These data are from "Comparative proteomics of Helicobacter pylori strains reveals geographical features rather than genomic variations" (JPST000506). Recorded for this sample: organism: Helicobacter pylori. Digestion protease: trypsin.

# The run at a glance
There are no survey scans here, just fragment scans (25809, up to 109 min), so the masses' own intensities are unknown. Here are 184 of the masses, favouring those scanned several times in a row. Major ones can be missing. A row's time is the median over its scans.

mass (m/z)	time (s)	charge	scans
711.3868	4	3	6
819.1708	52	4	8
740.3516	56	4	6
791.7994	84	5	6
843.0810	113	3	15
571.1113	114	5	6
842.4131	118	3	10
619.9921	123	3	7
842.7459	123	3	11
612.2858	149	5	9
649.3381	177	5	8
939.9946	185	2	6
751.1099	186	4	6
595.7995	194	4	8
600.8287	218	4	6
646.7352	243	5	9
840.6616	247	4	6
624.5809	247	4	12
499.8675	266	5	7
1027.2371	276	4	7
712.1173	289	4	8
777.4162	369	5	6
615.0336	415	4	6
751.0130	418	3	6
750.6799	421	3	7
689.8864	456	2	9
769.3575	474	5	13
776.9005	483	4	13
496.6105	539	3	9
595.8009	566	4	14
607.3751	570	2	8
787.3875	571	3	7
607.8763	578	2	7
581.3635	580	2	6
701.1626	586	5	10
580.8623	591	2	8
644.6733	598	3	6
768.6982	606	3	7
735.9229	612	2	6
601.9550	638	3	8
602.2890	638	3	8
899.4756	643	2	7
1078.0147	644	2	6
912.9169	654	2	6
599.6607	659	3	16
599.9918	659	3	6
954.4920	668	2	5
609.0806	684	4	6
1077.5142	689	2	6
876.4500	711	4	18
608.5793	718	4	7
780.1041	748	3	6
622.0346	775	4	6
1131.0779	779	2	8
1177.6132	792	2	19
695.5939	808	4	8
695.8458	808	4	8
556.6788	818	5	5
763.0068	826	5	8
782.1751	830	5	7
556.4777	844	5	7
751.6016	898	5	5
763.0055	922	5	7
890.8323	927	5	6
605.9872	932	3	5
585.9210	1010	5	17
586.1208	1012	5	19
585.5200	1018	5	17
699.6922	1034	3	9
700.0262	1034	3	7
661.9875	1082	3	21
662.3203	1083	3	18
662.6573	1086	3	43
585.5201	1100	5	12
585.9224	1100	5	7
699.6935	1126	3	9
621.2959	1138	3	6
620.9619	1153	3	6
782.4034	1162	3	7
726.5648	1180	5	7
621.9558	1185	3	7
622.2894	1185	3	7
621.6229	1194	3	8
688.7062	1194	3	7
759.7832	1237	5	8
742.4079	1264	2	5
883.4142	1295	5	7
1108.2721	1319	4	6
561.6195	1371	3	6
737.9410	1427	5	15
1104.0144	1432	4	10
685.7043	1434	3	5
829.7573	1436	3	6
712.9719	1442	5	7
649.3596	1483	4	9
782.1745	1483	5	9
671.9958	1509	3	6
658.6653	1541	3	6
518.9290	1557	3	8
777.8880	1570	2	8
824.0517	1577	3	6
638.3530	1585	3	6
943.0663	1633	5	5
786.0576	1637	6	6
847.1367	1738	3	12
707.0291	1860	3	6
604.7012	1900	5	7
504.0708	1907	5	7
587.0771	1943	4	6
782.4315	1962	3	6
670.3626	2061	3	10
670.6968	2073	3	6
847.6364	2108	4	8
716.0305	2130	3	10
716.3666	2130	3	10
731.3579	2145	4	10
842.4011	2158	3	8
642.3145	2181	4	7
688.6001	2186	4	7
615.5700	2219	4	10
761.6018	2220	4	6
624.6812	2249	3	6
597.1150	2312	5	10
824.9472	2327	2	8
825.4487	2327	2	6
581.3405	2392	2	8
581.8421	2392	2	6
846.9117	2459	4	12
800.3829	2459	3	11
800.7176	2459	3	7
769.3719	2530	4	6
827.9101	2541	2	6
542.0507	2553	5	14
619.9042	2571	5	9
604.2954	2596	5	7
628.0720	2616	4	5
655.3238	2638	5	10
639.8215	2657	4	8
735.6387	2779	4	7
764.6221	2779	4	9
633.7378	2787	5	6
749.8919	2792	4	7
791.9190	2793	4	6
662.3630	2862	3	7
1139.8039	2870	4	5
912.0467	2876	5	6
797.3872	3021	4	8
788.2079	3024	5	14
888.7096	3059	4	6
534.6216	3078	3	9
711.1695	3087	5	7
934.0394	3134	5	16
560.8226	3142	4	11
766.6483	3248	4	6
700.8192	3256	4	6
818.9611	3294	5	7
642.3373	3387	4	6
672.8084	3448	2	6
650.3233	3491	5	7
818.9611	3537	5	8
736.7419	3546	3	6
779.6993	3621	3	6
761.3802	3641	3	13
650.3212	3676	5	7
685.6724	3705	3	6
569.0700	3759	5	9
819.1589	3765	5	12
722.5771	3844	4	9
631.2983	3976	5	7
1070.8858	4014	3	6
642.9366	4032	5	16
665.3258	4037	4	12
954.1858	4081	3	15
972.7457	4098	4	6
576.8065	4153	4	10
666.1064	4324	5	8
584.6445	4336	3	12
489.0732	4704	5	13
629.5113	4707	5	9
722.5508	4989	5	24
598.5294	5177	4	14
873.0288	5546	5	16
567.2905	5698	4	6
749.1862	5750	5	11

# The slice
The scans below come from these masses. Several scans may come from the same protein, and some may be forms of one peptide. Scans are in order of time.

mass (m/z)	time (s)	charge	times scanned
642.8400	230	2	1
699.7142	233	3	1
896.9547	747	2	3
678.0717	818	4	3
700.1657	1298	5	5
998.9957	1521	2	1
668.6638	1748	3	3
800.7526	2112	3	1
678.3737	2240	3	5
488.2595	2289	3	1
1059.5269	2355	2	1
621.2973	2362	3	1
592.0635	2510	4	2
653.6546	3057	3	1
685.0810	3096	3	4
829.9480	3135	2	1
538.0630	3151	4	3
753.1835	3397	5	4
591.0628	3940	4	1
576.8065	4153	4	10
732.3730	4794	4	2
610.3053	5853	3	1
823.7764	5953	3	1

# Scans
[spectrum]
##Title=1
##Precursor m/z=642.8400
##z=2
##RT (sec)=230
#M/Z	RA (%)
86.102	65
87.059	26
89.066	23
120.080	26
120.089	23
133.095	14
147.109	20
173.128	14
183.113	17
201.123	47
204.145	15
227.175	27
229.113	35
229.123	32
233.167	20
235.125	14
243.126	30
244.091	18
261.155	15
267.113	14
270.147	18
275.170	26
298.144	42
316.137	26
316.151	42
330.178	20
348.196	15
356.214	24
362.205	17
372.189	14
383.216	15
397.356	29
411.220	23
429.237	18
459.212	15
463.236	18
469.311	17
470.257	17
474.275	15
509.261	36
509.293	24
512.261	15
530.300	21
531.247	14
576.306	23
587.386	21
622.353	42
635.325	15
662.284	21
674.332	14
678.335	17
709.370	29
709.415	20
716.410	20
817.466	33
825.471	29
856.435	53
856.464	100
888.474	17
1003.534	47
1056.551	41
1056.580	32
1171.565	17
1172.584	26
Peptide: LDSLFSLFSAGK
Probability: 0.90
Not ruled out: IDSLFSLFSAGK (0.10)
Source protein: a variant or close relative of Glycine--tRNA ligase beta subunit (glyS, Q9ZKM9)
Explained peaks (top candidate):
m/z 856.464: y8
m/z 201.123: a2
m/z 316.151: b3
m/z 622.353: y6
m/z 298.144: b3-H2O
m/z 229.123: b2
m/z 1056.580: y10
m/z 275.170: y3
m/z 120.080: F immonium
m/z 411.220: b4-H2O
m/z 576.306: b5
m/z 429.237: b4
m/z 362.205: y4
m/z 348.196: internal SLF

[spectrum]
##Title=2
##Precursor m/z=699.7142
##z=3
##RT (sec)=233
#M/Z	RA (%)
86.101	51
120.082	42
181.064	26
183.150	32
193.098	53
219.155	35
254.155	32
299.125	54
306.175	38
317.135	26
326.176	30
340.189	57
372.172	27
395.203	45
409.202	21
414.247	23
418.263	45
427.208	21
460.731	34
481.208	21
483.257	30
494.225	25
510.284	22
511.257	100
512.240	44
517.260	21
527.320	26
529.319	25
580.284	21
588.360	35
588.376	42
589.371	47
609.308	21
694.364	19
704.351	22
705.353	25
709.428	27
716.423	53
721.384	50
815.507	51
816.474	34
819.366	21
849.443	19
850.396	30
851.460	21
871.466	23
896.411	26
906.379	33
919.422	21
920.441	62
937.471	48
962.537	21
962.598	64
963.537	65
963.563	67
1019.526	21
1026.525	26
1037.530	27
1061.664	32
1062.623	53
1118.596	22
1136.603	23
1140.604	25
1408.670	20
Peptide: PLDNAPLESVVFVQGLGTLK
Probability: 0.90
Not ruled out: none in contention
Source protein: Glycine--tRNA ligase beta subunit (glyS, Q9ZKM9)
Explained peaks:
m/z 511.257: b5
m/z 920.441: b9-NH3
m/z 340.189: internal PLE
m/z 716.423: y7
m/z 815.507: y8
m/z 721.384: b7
m/z 937.471: b9
m/z 418.263: y4
m/z 588.376: y6
m/z 120.082: F immonium
m/z 183.150: a2
m/z 1061.664: y10
m/z 483.257: a5
m/z 326.176: b3
m/z 494.225: b5-NH3
m/z 1118.596: b11-NH3
m/z 704.351: b7-NH3
m/z 1019.526: b10-NH3

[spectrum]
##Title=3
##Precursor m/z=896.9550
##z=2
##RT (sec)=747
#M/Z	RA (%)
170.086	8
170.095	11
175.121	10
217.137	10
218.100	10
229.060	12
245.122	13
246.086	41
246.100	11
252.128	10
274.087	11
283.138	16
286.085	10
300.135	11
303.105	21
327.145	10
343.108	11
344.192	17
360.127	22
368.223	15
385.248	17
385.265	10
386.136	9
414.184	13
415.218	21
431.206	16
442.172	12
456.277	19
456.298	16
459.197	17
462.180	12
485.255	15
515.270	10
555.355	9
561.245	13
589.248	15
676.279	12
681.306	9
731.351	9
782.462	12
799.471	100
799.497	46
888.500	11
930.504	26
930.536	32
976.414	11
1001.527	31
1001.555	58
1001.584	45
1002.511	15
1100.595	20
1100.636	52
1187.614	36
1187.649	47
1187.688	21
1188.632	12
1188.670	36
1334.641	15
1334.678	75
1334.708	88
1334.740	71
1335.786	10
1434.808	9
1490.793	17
Peptide: NMGGVFSVAMPFVAPLR
Probability: 0.99
Not ruled out: none in contention
Source protein: a variant or close relative of Polyamine aminopropyltransferase (speE, A0A7K1P121)
Explained peaks:
m/z 799.471: y7
m/z 1334.740: y12
m/z 1001.555: y9
m/z 1100.636: y10
m/z 1187.649: y11
m/z 246.086: b2
m/z 930.536: y8
m/z 360.127: b4
m/z 303.105: b3
m/z 344.192: internal PFV
m/z 385.248: y3
m/z 1490.793: y14
m/z 459.197: b5
m/z 456.298: y4
m/z 431.206: a5
m/z 368.223: y3-NH3
m/z 589.248: b6-NH3
m/z 229.060: b2-NH3
m/z 676.279: b7-NH3
m/z 442.172: b5-NH3
m/z 782.462: y7-NH3
m/z 300.135: internal AMP
m/z 343.108: b4-NH3
m/z 976.414: b10-H2O
m/z 286.085: b3-NH3
m/z 175.121: y1
m/z 218.100: a2
m/z 555.355: y5

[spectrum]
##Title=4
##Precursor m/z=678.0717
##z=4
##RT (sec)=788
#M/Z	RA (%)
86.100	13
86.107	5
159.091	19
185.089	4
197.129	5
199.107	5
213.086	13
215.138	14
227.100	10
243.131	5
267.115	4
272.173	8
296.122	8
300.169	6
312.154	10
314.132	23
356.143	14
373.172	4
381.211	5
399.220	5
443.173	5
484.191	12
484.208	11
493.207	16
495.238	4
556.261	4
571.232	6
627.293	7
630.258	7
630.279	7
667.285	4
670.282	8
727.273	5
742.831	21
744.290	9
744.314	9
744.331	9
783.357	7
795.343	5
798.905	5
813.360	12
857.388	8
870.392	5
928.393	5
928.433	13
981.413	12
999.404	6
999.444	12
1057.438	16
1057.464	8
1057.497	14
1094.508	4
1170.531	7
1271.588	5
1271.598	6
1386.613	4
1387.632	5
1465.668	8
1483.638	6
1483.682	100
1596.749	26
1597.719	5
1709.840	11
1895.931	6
Peptide: unidentified

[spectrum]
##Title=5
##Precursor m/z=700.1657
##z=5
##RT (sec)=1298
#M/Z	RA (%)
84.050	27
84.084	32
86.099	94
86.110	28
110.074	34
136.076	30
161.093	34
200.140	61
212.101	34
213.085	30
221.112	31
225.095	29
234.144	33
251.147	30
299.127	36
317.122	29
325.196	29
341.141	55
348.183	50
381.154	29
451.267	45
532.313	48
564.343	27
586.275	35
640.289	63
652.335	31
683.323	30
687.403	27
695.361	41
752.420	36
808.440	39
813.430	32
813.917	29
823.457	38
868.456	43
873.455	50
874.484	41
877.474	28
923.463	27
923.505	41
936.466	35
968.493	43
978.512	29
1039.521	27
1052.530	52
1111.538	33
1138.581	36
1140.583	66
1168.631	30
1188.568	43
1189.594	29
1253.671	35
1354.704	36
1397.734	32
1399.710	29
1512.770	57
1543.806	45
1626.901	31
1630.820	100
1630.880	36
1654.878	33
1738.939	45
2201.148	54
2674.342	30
Peptide: STLLSHLATMLKPDSGTISLLEHQDIYALNSK
Probability: 0.90
Not ruled out: none in contention
Source protein: ABC transporter ATP-binding protein (BB451_02745, A0AB73QHT4)
Explained peaks:
m/z 1630.820: y14
m/z 86.099: L/I immonium
m/z 2201.148: y20
m/z 1052.530: y19++
m/z 348.183: y3
m/z 532.313: y5
m/z 451.267: internal LLSH
m/z 1543.806: y13
m/z 968.493: b19-H2O++
m/z 868.456: b17-H2O++
m/z 695.361: y6
m/z 808.440: y7
m/z 823.457: b8
m/z 752.420: b7
m/z 161.093: a2
m/z 234.144: y2
m/z 1654.878: y30++
m/z 2674.342: y24
m/z 1168.631: b11
m/z 136.076: Y immonium
m/z 877.474: b17++
m/z 923.463: y8

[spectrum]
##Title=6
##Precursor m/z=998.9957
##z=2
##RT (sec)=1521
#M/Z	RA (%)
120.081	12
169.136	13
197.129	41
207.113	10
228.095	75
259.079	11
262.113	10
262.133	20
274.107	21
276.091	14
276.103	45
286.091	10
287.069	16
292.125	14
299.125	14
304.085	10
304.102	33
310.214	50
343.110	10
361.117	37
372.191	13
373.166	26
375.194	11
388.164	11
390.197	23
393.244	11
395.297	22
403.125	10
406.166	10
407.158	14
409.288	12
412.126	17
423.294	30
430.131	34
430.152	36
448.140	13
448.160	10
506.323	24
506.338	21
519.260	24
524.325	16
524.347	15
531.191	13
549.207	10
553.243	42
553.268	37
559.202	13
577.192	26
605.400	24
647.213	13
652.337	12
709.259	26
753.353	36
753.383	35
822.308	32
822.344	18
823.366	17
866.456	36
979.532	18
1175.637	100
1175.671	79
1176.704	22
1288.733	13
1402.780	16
Peptide: (cam)-DMGSFNIPVIITVYQDK
Probability: 0.55
Not ruled out: DM(cam)GSFNIPVIITVYQDK (0.10); D(cam)MGSFNIPVIITVYQDK (0.05)
Source protein: Large ribosomal subunit protein uL11 (rplK, P66052), if the peptide is right
Explained peaks (top candidate):
m/z 1175.671: y10
m/z 310.214: internal IPV
m/z 276.103: a2
m/z 361.117: b3
m/z 553.268: y4
m/z 866.456: y7
m/z 753.383: y6
m/z 430.131: b4-H2O
m/z 423.294: internal IPVI
m/z 373.166: y3-NH3
m/z 709.259: b6
m/z 390.197: y3
m/z 822.344: b7
m/z 979.532: y8
m/z 1402.780: y12
m/z 407.158: internal YQD
m/z 1288.733: y11
m/z 372.191: y3-H2O
m/z 120.081: F immonium
m/z 652.337: y5
m/z 286.091: b2-H2O
m/z 343.110: b3-H2O

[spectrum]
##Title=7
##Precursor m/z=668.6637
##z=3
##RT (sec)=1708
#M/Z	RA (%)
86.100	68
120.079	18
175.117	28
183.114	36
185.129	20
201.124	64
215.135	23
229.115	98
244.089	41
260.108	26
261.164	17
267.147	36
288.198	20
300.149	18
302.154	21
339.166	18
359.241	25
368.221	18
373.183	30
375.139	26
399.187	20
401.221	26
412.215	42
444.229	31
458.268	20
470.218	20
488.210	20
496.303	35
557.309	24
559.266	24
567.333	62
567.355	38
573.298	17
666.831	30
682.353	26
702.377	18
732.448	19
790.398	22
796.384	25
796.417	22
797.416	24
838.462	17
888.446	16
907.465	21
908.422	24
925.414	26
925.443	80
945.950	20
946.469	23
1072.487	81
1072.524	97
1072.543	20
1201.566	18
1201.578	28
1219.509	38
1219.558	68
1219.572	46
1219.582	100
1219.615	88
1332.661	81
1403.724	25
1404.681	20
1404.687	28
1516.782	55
Peptide: LDAGMLAIFFENDAHALR
Probability: 0.99
Not ruled out: none in contention
Source protein: YhcH/YjgK/YiaL family protein (RGC63_04500, A0AAW9KQ81)
Explained peaks:
m/z 1219.582: y10
m/z 229.115: b2
m/z 1072.524: y9
m/z 1332.661: y11
m/z 925.443: y8
m/z 201.124: a2
m/z 567.333: y5
m/z 1516.782: y13
m/z 244.089: internal EN
m/z 496.303: y4
m/z 666.831: y11++
m/z 1201.578: y10-H2O
m/z 175.117: y1
m/z 682.353: y6
m/z 359.241: y3
m/z 1403.724: y12
m/z 908.422: y8-NH3
m/z 796.417: y7
m/z 302.154: internal GML
m/z 185.129: internal LA
m/z 488.210: b5
m/z 288.198: y2
m/z 945.950: y17++
m/z 120.079: F immonium
m/z 339.166: b4-H2O
m/z 300.149: b3
m/z 888.446: y16++

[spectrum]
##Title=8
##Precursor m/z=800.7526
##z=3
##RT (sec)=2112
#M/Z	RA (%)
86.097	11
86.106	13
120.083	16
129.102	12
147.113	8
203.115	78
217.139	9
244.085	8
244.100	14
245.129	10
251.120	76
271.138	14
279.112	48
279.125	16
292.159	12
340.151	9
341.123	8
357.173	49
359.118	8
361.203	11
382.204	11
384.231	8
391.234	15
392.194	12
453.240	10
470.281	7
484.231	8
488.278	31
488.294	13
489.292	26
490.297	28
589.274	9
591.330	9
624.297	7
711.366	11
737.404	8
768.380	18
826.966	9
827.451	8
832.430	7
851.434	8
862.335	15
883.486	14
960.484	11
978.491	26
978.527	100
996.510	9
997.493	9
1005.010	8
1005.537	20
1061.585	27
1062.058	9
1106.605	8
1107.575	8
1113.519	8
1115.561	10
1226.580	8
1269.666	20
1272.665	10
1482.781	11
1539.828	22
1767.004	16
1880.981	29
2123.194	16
Peptide: FMIQDLLGNVYKPLGNLSSYK
Probability: 0.99
Not ruled out: none in contention
Source protein: Carbon starvation protein A (HK440_06470, A0AAE7ARA8)
Explained peaks:
m/z 978.527: y9
m/z 251.120: a2
m/z 357.173: internal IQD
m/z 279.112: b2
m/z 488.278: internal VYKP
m/z 1880.981: y17
m/z 1061.585: y19++
m/z 1539.828: y14
m/z 1269.666: y11
m/z 768.380: y7
m/z 120.083: F immonium
m/z 883.486: y16++
m/z 271.138: internal GNV
m/z 392.194: b3
m/z 129.102: y1-H2O
m/z 711.366: y6
m/z 86.097: L/I immonium
m/z 1482.781: y13
m/z 382.204: internal PLGN
m/z 245.129: internal MI
m/z 826.966: y15++
m/z 996.510: y18-NH3++
m/z 484.231: y4
m/z 147.113: y1
m/z 1106.605: y10
m/z 1005.010: y18++

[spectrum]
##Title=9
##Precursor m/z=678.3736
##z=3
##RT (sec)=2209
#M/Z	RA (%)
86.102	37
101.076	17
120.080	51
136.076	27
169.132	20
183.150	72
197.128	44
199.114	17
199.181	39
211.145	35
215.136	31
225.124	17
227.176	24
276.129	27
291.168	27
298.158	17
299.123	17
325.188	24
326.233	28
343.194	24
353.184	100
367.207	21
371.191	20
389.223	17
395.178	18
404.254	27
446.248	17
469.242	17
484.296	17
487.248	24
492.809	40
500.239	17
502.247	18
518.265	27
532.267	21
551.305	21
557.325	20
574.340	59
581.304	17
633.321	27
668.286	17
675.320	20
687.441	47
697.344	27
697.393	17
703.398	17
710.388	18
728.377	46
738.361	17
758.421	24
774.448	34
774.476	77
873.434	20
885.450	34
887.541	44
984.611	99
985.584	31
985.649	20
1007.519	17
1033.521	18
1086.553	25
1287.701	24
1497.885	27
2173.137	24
Peptide: ELQFPLYGTPLSLGLIGSK
Probability: 0.90
Not ruled out: none in contention
Source protein: Ribonuclease J (rnj, Q9ZJI6)
Explained peaks:
m/z 353.184: b3-H2O
m/z 984.611: y10
m/z 774.476: y8
m/z 183.150: internal PL-CO
m/z 120.080: F immonium
m/z 687.441: y7
m/z 887.541: y9
m/z 492.809: y10++
m/z 199.181: internal LI-CO
m/z 211.145: internal PL
m/z 215.136: a2
m/z 404.254: y4
m/z 518.265: b4
m/z 1497.885: y15-H2O
m/z 136.076: Y immonium
m/z 291.168: y3
m/z 343.194: a3
m/z 227.176: internal LI
m/z 873.434: b7-H2O
m/z 557.325: y6-NH3
m/z 371.191: b3
m/z 710.388: b6-H2O
m/z 484.296: y10-NH3++
m/z 225.124: b2-H2O

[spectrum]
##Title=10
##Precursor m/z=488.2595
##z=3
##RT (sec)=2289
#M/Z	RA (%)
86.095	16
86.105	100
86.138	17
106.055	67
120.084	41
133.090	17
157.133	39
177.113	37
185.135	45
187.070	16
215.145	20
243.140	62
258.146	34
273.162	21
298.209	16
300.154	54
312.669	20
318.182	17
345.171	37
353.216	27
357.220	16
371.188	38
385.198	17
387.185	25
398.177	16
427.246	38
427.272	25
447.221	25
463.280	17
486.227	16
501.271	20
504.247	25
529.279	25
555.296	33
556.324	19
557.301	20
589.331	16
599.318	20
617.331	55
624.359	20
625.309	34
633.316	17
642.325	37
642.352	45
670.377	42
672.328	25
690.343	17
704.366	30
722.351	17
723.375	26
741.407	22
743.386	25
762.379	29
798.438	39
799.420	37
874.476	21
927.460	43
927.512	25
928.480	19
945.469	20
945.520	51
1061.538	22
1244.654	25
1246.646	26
Peptide: ALLEQSVGFLEGLS
Probability: 0.90
Not ruled out: none in contention
Source protein: Aminodeoxychorismate/anthranilate synthase component II (B0X64_03995, A0A2A6WNI2)
Explained peaks:
m/z 300.154: internal LEG
m/z 945.520: b9
m/z 642.352: b6
m/z 157.133: a2
m/z 798.438: b8
m/z 625.309: b6-NH3
m/z 258.146: y3-H2O
m/z 704.366: y7-H2O
m/z 1244.654: b12
m/z 387.185: y4-H2O
m/z 447.221: internal GFLE
m/z 927.512: b9-H2O
m/z 741.407: b7
m/z 928.480: b9-NH3
m/z 318.182: internal GFL
m/z 86.095: L/I immonium
m/z 298.209: b3

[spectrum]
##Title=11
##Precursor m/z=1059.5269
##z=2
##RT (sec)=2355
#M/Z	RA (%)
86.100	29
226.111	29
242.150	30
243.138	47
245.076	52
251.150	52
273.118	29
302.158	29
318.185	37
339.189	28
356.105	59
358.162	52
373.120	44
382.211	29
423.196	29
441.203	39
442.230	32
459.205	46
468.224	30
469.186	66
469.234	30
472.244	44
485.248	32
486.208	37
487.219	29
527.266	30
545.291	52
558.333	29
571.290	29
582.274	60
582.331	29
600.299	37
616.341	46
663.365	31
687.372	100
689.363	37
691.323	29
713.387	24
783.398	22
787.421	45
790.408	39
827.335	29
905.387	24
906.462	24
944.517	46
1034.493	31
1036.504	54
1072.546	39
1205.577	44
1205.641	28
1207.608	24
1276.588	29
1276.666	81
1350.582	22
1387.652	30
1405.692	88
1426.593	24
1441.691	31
Peptide: QDELLLEAFNSAVAANIGNK with an M+1 precursor
Probability: 0.35
Not ruled out: EIDSLHFVFDFKLTHNR (0.30)
Source protein: Adhesin (alpA, A0PAQ8), if the peptide is right
Explained peaks (top candidate):
m/z 687.372: y7
m/z 1405.692: y14
m/z 1276.666: y13
m/z 469.186: b4-NH3
m/z 582.274: b5-NH3
m/z 356.105: b3-NH3
m/z 358.162: internal DEL
m/z 616.341: y6
m/z 944.517: y10
m/z 242.150: internal AVA
m/z 273.118: internal NSA
m/z 1205.641: y12

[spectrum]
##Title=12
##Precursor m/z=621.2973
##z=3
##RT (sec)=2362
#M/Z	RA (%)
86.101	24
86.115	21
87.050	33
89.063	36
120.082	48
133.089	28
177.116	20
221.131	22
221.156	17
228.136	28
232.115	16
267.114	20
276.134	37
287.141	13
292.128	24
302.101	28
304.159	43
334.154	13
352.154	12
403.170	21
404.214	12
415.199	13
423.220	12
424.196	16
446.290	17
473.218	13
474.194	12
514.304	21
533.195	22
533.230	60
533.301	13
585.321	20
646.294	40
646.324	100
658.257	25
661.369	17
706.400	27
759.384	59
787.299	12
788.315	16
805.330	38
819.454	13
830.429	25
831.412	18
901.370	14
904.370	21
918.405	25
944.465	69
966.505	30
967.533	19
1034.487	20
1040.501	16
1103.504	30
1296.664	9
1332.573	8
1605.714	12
Peptide: N(deam)ADENLFLNALLNDER
Probability: 0.80
Not ruled out: NADEN(deam)LFLNALLNDER (0.15)
Source protein: Adenylosuccinate lyase (purB, Q9ZKA2)
Explained peaks (top candidate):
m/z 646.324: y5
m/z 944.465: y8
m/z 533.230: y4
m/z 759.384: y6
m/z 120.082: F immonium
m/z 304.159: y2
m/z 805.330: b7
m/z 1103.504: b10
m/z 302.101: b3
m/z 658.257: b6
m/z 830.429: y7
m/z 918.405: b8
m/z 267.114: y4++
m/z 788.315: b7-NH3
m/z 901.370: b8-NH3
m/z 287.141: y2-NH3

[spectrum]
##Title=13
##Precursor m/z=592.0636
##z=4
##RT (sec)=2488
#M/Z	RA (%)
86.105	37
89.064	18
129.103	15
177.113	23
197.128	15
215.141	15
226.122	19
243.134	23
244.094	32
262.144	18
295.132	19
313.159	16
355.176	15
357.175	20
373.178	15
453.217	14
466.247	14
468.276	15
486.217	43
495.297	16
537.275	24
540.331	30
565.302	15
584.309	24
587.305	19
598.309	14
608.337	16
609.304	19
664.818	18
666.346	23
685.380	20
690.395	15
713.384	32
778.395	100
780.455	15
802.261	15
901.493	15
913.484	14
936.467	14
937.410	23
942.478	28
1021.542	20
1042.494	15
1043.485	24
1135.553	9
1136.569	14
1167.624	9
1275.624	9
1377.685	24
Peptide: LENEILGLHFPNPLGLAAGFDK
Probability: 0.90
Not ruled out: none in contention
Source protein: Dihydroorotate dehydrogenase (quinone) (pyrD, O25655)
Explained peaks:
m/z 778.395: y8
m/z 486.217: b4
m/z 537.275: y5
m/z 243.134: b2
m/z 357.175: b3
m/z 262.144: y2
m/z 129.103: y1-H2O
m/z 215.141: a2

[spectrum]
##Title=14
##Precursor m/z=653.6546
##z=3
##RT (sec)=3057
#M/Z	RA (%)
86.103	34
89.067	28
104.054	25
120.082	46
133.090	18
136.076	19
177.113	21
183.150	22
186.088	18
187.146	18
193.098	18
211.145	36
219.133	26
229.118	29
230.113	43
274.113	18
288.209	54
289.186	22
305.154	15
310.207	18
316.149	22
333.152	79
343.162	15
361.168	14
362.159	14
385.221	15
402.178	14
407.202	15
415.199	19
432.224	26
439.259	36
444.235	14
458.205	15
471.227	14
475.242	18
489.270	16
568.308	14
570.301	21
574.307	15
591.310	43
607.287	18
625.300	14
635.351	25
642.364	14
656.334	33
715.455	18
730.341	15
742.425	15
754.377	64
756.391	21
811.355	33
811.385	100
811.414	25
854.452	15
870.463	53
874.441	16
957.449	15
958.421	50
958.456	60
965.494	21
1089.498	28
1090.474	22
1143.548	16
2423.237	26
Peptide: NAFVPLVEMFGYSTDLR
Probability: 0.99
Not ruled out: none in contention
Source protein: Elongation factor G (fusA, P56002)
Explained peaks:
m/z 811.385: y7
m/z 333.152: b3
m/z 754.377: y6
m/z 958.456: y8
m/z 288.209: y2
m/z 870.463: b8
m/z 120.082: F immonium
m/z 591.310: y5
m/z 211.145: internal PL
m/z 229.118: internal VE
m/z 1089.498: y9
m/z 432.224: b4
m/z 104.054: M immonium
m/z 183.150: internal PL-CO
m/z 415.199: b4-NH3
m/z 136.076: Y immonium
m/z 186.088: b2
m/z 385.221: y3-H2O
m/z 471.227: y8-NH3++
m/z 642.364: b6

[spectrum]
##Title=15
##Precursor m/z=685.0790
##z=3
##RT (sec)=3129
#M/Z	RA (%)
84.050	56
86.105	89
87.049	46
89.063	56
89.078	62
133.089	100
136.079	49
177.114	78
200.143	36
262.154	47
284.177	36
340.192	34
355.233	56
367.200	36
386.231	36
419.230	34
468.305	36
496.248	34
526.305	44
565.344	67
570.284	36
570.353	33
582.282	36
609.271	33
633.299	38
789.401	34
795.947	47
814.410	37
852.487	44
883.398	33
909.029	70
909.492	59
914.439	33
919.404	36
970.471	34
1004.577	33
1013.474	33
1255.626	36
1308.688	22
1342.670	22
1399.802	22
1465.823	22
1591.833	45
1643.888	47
Peptide: unassigned

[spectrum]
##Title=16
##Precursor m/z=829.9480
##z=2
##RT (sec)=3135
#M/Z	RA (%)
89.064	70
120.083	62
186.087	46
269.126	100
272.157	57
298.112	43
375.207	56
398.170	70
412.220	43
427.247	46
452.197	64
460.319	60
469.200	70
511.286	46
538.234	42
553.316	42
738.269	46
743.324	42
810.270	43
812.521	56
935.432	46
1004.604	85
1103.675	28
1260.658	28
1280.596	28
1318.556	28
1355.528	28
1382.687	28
Peptide: PGNEASVSAVLNFLIK
Probability: 0.85
Not ruled out: none in contention
Source protein: Ribonuclease J (rnj, Q9ZJI6)
Explained peaks:
m/z 269.126: b3
m/z 1004.604: y9
m/z 398.170: b4
m/z 469.200: b5
m/z 120.083: F immonium
m/z 1103.675: y10
m/z 1382.687: b14-NH3

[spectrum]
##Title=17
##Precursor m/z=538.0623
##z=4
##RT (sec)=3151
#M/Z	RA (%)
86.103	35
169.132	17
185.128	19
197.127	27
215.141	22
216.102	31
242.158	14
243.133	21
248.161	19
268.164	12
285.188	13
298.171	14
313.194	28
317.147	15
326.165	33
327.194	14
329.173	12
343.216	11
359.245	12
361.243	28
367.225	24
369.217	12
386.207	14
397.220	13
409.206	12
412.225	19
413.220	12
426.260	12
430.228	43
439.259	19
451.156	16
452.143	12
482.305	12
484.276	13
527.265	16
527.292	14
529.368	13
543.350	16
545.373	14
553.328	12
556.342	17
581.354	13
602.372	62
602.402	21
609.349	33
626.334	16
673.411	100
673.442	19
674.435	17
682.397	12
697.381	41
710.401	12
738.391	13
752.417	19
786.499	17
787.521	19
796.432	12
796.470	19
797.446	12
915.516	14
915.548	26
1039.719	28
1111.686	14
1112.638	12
Peptide: SGAITPVAVLEPVEIAGAIITK
Probability: 0.99
Not ruled out: none in contention
Source protein: a variant or close relative of DNA ligase (ligA, A0AAW9KSF7)
Explained peaks:
m/z 673.411: y7
m/z 430.228: b5
m/z 697.381: b8
m/z 361.243: y3
m/z 915.548: y9
m/z 796.470: b9
m/z 412.225: b5-H2O
m/z 248.161: y2
m/z 439.259: internal VLEP
m/z 556.342: y11++
m/z 786.499: y8
m/z 527.292: b6
m/z 545.373: y5
m/z 1111.686: y11
m/z 268.164: internal PVA

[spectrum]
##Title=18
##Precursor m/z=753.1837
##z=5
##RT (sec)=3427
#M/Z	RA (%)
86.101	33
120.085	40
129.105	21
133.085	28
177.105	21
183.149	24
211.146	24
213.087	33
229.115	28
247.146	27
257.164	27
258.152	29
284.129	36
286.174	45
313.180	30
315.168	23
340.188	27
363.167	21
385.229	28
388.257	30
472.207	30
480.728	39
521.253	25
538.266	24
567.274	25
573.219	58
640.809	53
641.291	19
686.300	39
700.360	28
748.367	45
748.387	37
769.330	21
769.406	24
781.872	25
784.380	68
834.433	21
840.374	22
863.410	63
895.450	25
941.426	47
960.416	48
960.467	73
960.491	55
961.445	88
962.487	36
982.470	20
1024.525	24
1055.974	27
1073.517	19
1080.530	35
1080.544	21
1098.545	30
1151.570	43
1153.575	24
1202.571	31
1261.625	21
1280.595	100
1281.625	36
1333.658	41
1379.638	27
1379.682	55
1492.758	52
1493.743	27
Peptide: VSVVFQSFGFVPIETPHLEYAEVLLPDASSDIQK
Probability: 0.60
Not ruled out: none in contention
Source protein: a variant or close relative of Histidine--tRNA ligase (hisS, P56455), if the peptide is right
Explained peaks:
m/z 960.467: y9
m/z 863.410: y8
m/z 286.174: b3
m/z 480.728: y9++
m/z 748.387: y7
m/z 388.257: y3
m/z 1098.545: b10
m/z 1080.544: b10-H2O

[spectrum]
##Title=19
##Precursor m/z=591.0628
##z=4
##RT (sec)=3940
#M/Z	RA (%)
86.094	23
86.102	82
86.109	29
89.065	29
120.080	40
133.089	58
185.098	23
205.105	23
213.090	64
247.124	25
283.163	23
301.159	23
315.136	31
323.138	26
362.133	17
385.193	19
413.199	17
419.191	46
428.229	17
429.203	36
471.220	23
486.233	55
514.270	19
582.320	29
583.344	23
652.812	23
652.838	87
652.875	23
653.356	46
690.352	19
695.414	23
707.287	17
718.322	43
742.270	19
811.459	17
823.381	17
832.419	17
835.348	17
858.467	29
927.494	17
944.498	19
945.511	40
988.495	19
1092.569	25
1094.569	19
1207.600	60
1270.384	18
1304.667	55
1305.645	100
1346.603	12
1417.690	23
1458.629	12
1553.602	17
Peptide: EGLFGVDILIPDFSYLH(cam)QIK
Probability: 0.30
Not ruled out: EGLFGVDILIPDFSYLHQIK(cam) (0.05)
Source protein: Ribonuclease J (rnj, Q9ZJI6), if the peptide is right
Explained peaks (top candidate):
m/z 652.838: y10++
m/z 1207.600: y9
m/z 486.233: b5-H2O
m/z 1304.667: y10
m/z 419.191: internal FGVD
m/z 718.322: b7
m/z 120.080: F immonium
m/z 945.511: y7
m/z 429.203: b4-H2O
m/z 582.320: y4
m/z 858.467: y6
m/z 1092.569: y8
m/z 695.414: y5
m/z 86.094: L/I immonium
m/z 283.163: y4-NH3++
m/z 944.498: b9
m/z 927.494: y7-H2O

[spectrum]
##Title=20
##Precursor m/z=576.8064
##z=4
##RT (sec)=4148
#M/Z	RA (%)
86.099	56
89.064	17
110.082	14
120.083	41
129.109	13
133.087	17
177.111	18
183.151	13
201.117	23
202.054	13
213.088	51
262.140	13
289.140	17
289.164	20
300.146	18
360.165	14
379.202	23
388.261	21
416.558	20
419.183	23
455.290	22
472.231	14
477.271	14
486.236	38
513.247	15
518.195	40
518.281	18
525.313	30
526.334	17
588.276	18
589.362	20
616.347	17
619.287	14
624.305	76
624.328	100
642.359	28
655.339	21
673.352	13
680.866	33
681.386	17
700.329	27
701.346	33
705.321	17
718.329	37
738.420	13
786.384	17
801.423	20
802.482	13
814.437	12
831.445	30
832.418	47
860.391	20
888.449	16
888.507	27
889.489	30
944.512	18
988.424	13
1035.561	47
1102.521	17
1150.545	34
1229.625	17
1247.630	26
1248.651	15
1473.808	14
Peptide: EGLFGVDILIPDFSYLHQIK
Probability: 0.90
Not ruled out: none in contention
Source protein: Ribonuclease J (rnj, Q9ZJI6)
Explained peaks:
m/z 624.328: y10++
m/z 86.099: L/I immonium
m/z 1035.561: y8
m/z 120.083: F immonium
m/z 486.236: b5-H2O
m/z 718.329: b7
m/z 680.866: y11++
m/z 525.313: y4
m/z 888.507: y7
m/z 700.329: b7-H2O
m/z 1247.630: y10
m/z 388.261: y3
m/z 416.558: y10+++
m/z 944.512: b9
m/z 518.281: y8++
m/z 1229.625: y10-H2O
m/z 1473.808: y12

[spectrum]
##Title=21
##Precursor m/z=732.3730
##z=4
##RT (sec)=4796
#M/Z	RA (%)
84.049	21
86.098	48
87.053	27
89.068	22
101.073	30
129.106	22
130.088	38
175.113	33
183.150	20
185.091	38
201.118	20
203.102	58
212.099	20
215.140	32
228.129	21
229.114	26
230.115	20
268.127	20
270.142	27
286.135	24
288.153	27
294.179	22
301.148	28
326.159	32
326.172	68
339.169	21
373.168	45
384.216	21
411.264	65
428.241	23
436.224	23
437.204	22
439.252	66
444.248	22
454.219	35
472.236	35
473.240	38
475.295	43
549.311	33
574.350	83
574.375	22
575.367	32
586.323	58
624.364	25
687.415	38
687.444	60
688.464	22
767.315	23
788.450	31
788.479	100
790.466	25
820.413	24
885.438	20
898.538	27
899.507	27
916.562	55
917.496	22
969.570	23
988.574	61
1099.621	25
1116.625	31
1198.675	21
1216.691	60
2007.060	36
Peptide: TTTSVIDTTNDAQNLLTQAQTIVNTLK, carrying a sodium ion in place of a proton (+21.982 Da) at an undetermined site
Probability: 0.40
Not ruled out: none in contention
Source protein: HopQ (hopQ, Q3KRX2), if the peptide is right
Explained peaks:
m/z 788.479: y7
m/z 574.350: y5
m/z 1216.691: y11
m/z 687.444: y6
m/z 203.102: b2
m/z 916.562: y8
m/z 86.098: L/I immonium
m/z 373.168: b4-H2O
m/z 475.295: y4
m/z 130.088: y1-NH3
m/z 185.091: b2-H2O
m/z 2007.060: y18
m/z 472.236: b5-H2O
m/z 549.311: y10-H2O++
m/z 899.507: y8-NH3
m/z 898.538: y8-H2O
m/z 286.135: b3-H2O
m/z 969.570: y9-H2O
m/z 1198.675: y11-H2O

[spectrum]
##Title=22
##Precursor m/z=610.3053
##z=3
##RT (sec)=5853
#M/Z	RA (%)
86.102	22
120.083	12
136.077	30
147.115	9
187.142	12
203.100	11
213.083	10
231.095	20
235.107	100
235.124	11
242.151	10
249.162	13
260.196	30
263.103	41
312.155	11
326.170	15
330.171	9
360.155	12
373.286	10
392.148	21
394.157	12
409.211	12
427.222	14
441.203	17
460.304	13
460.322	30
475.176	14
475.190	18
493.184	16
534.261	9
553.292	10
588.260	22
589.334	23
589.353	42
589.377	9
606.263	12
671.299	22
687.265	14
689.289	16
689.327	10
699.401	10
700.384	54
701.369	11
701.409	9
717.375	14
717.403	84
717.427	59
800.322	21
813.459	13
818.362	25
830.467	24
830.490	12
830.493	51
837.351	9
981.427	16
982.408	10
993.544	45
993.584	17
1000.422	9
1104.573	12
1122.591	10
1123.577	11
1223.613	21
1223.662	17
Peptide: DFETLTEYLQESLLK
Probability: 0.99
Not ruled out: none in contention
Source protein: D,D-heptose 1,7-bisphosphate phosphatase (gmhB, A0AAE7P8M9)
Explained peaks:
m/z 235.107: a2
m/z 717.403: y6
m/z 700.384: y6-NH3
m/z 830.493: y7
m/z 993.544: y8
m/z 589.353: y5
m/z 263.103: b2
m/z 136.077: Y immonium
m/z 460.322: y4
m/z 260.196: y2
m/z 818.362: b7-H2O
m/z 588.260: b5-H2O
m/z 392.148: b3
m/z 231.095: internal ET
m/z 1223.662: y10
m/z 493.184: b4
m/z 981.427: b8-H2O
m/z 475.176: b4-H2O
m/z 813.459: y7-NH3
m/z 120.083: F immonium
m/z 187.142: y3++
m/z 394.157: internal TEY
m/z 1104.573: y9-H2O
m/z 203.100: internal ET-CO
m/z 1122.591: y9
m/z 553.292: y9-NH3++
m/z 242.151: internal LQ
m/z 373.286: y3
m/z 689.327: b6-H2O
m/z 699.401: y6-H2O
m/z 147.115: y1

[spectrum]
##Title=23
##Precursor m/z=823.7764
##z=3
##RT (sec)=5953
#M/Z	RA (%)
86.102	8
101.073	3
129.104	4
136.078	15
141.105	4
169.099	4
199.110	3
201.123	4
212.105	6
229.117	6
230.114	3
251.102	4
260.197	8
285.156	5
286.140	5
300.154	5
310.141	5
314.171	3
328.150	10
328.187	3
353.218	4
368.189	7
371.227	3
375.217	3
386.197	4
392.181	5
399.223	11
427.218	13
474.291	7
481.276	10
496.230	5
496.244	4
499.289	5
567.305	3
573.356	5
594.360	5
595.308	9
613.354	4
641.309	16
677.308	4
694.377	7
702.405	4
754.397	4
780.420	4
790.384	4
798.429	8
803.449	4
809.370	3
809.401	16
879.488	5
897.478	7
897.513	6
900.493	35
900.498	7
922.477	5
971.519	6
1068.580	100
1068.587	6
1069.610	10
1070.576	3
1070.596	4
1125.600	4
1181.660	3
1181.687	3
Peptide: GVQTLLDAVIDYLPAPTEVVDIK
Probability: 0.99
Not ruled out: none in contention
Source protein: Elongation factor G (fusA, P56002)
Explained peaks:
m/z 641.309: internal PTEVVD
m/z 136.078: Y immonium
m/z 427.218: internal PTEV
m/z 399.223: internal LDAV
m/z 328.150: internal PTE
m/z 481.276: b5-H2O
m/z 595.308: internal PAPTEV
m/z 798.429: b8
m/z 260.197: y2
m/z 368.189: b4-H2O
m/z 900.498: y8
m/z 474.291: y4
m/z 897.513: b9
m/z 1068.587: y10
m/z 300.154: internal LDA
m/z 879.488: b9-H2O
m/z 573.356: y5
m/z 594.360: b6-H2O
m/z 392.181: internal IDY
m/z 286.140: internal DAV
m/z 499.289: b5
m/z 310.141: internal PTE-H2O
m/z 285.156: b3
m/z 780.420: b8-H2O
m/z 386.197: b4
m/z 129.104: a2
m/z 803.449: y7
m/z 1125.600: b11
m/z 702.405: y6
m/z 328.187: internal VID
m/z 1181.687: y11
m/z 314.171: internal VVD
m/z 375.217: y3

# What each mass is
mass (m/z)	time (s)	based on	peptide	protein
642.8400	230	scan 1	LDSLFSLFSAGK	a variant or close relative of glyS
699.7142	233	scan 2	PLDNAPLESVVFVQGLGTLK	glyS
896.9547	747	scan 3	NMGGVFSVAMPFVAPLR	a variant or close relative of speE
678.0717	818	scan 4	unknown	-
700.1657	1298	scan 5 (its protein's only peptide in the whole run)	STLLSHLATMLKPDSGTISLLEHQDIYALNSK	ABC transporter ATP-binding protein (A0AB73QHT4) (rests on one peptide)
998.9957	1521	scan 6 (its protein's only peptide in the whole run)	(cam)-DMGSFNIPVIITVYQDK (uncertain)	rplK, if the peptide is right (rests on one peptide)
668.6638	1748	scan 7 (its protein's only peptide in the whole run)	LDAGMLAIFFENDAHALR	YhcH/YjgK/YiaL family protein (A0AAW9KQ81) (rests on one peptide)
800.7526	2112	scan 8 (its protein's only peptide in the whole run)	FMIQDLLGNVYKPLGNLSSYK	Carbon starvation protein A (A0AAE7ARA8) (rests on one peptide)
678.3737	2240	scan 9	ELQFPLYGTPLSLGLIGSK	rnj
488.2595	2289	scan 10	ALLEQSVGFLEGLS	Aminodeoxychorismate/anthranilate synthase component II (A0A2A6WNI2)
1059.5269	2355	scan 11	QDELLLEAFNSAVAANIGNK with an M+1 precursor (only a guess)	alpA, if the peptide is right
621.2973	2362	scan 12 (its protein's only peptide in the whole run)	N(deam)ADENLFLNALLNDER (site uncertain)	purB (rests on one peptide)
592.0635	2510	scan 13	LENEILGLHFPNPLGLAAGFDK	pyrD
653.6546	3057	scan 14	NAFVPLVEMFGYSTDLR	fusA
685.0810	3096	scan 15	unknown	-
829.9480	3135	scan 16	PGNEASVSAVLNFLIK	rnj
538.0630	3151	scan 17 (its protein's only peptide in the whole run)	SGAITPVAVLEPVEIAGAIITK	a variant or close relative of ligA (rests on one peptide)
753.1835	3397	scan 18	VSVVFQSFGFVPIETPHLEYAEVLLPDASSDIQK (uncertain)	a variant or close relative of hisS, if the peptide is right
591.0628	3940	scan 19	EGLFGVDILIPDFSYLH(cam)QIK (only a guess)	rnj, if the peptide is right
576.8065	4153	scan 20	EGLFGVDILIPDFSYLHQIK	rnj
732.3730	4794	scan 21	TTTSVIDTTNDAQNLLTQAQTIVNTLK with a sodium ion in place of a proton (+21.982 Da); the site is not settled (only a guess)	hopQ, if the peptide is right
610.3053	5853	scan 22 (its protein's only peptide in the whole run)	DFETLTEYLQESLLK	gmhB (rests on one peptide)
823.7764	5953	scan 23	GVQTLLDAVIDYLPAPTEVVDIK	fusA

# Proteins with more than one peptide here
- Scans 1 and 2: 2 peptides of Glycine--tRNA ligase beta subunit (glyS, Q9ZKM9) or of its close relatives.
- Scans 9, 16 and 20: 3 peptides of Ribonuclease J (rnj, Q9ZJI6). These scans cover residues 180-199, 224-242 and 472-487 of its 692 residues. Scan 19 may belong here too.
- Scans 14 and 23: 2 peptides of Elongation factor G (fusA, P56002). These scans cover residues 267-289 and 643-659 of its 692 residues.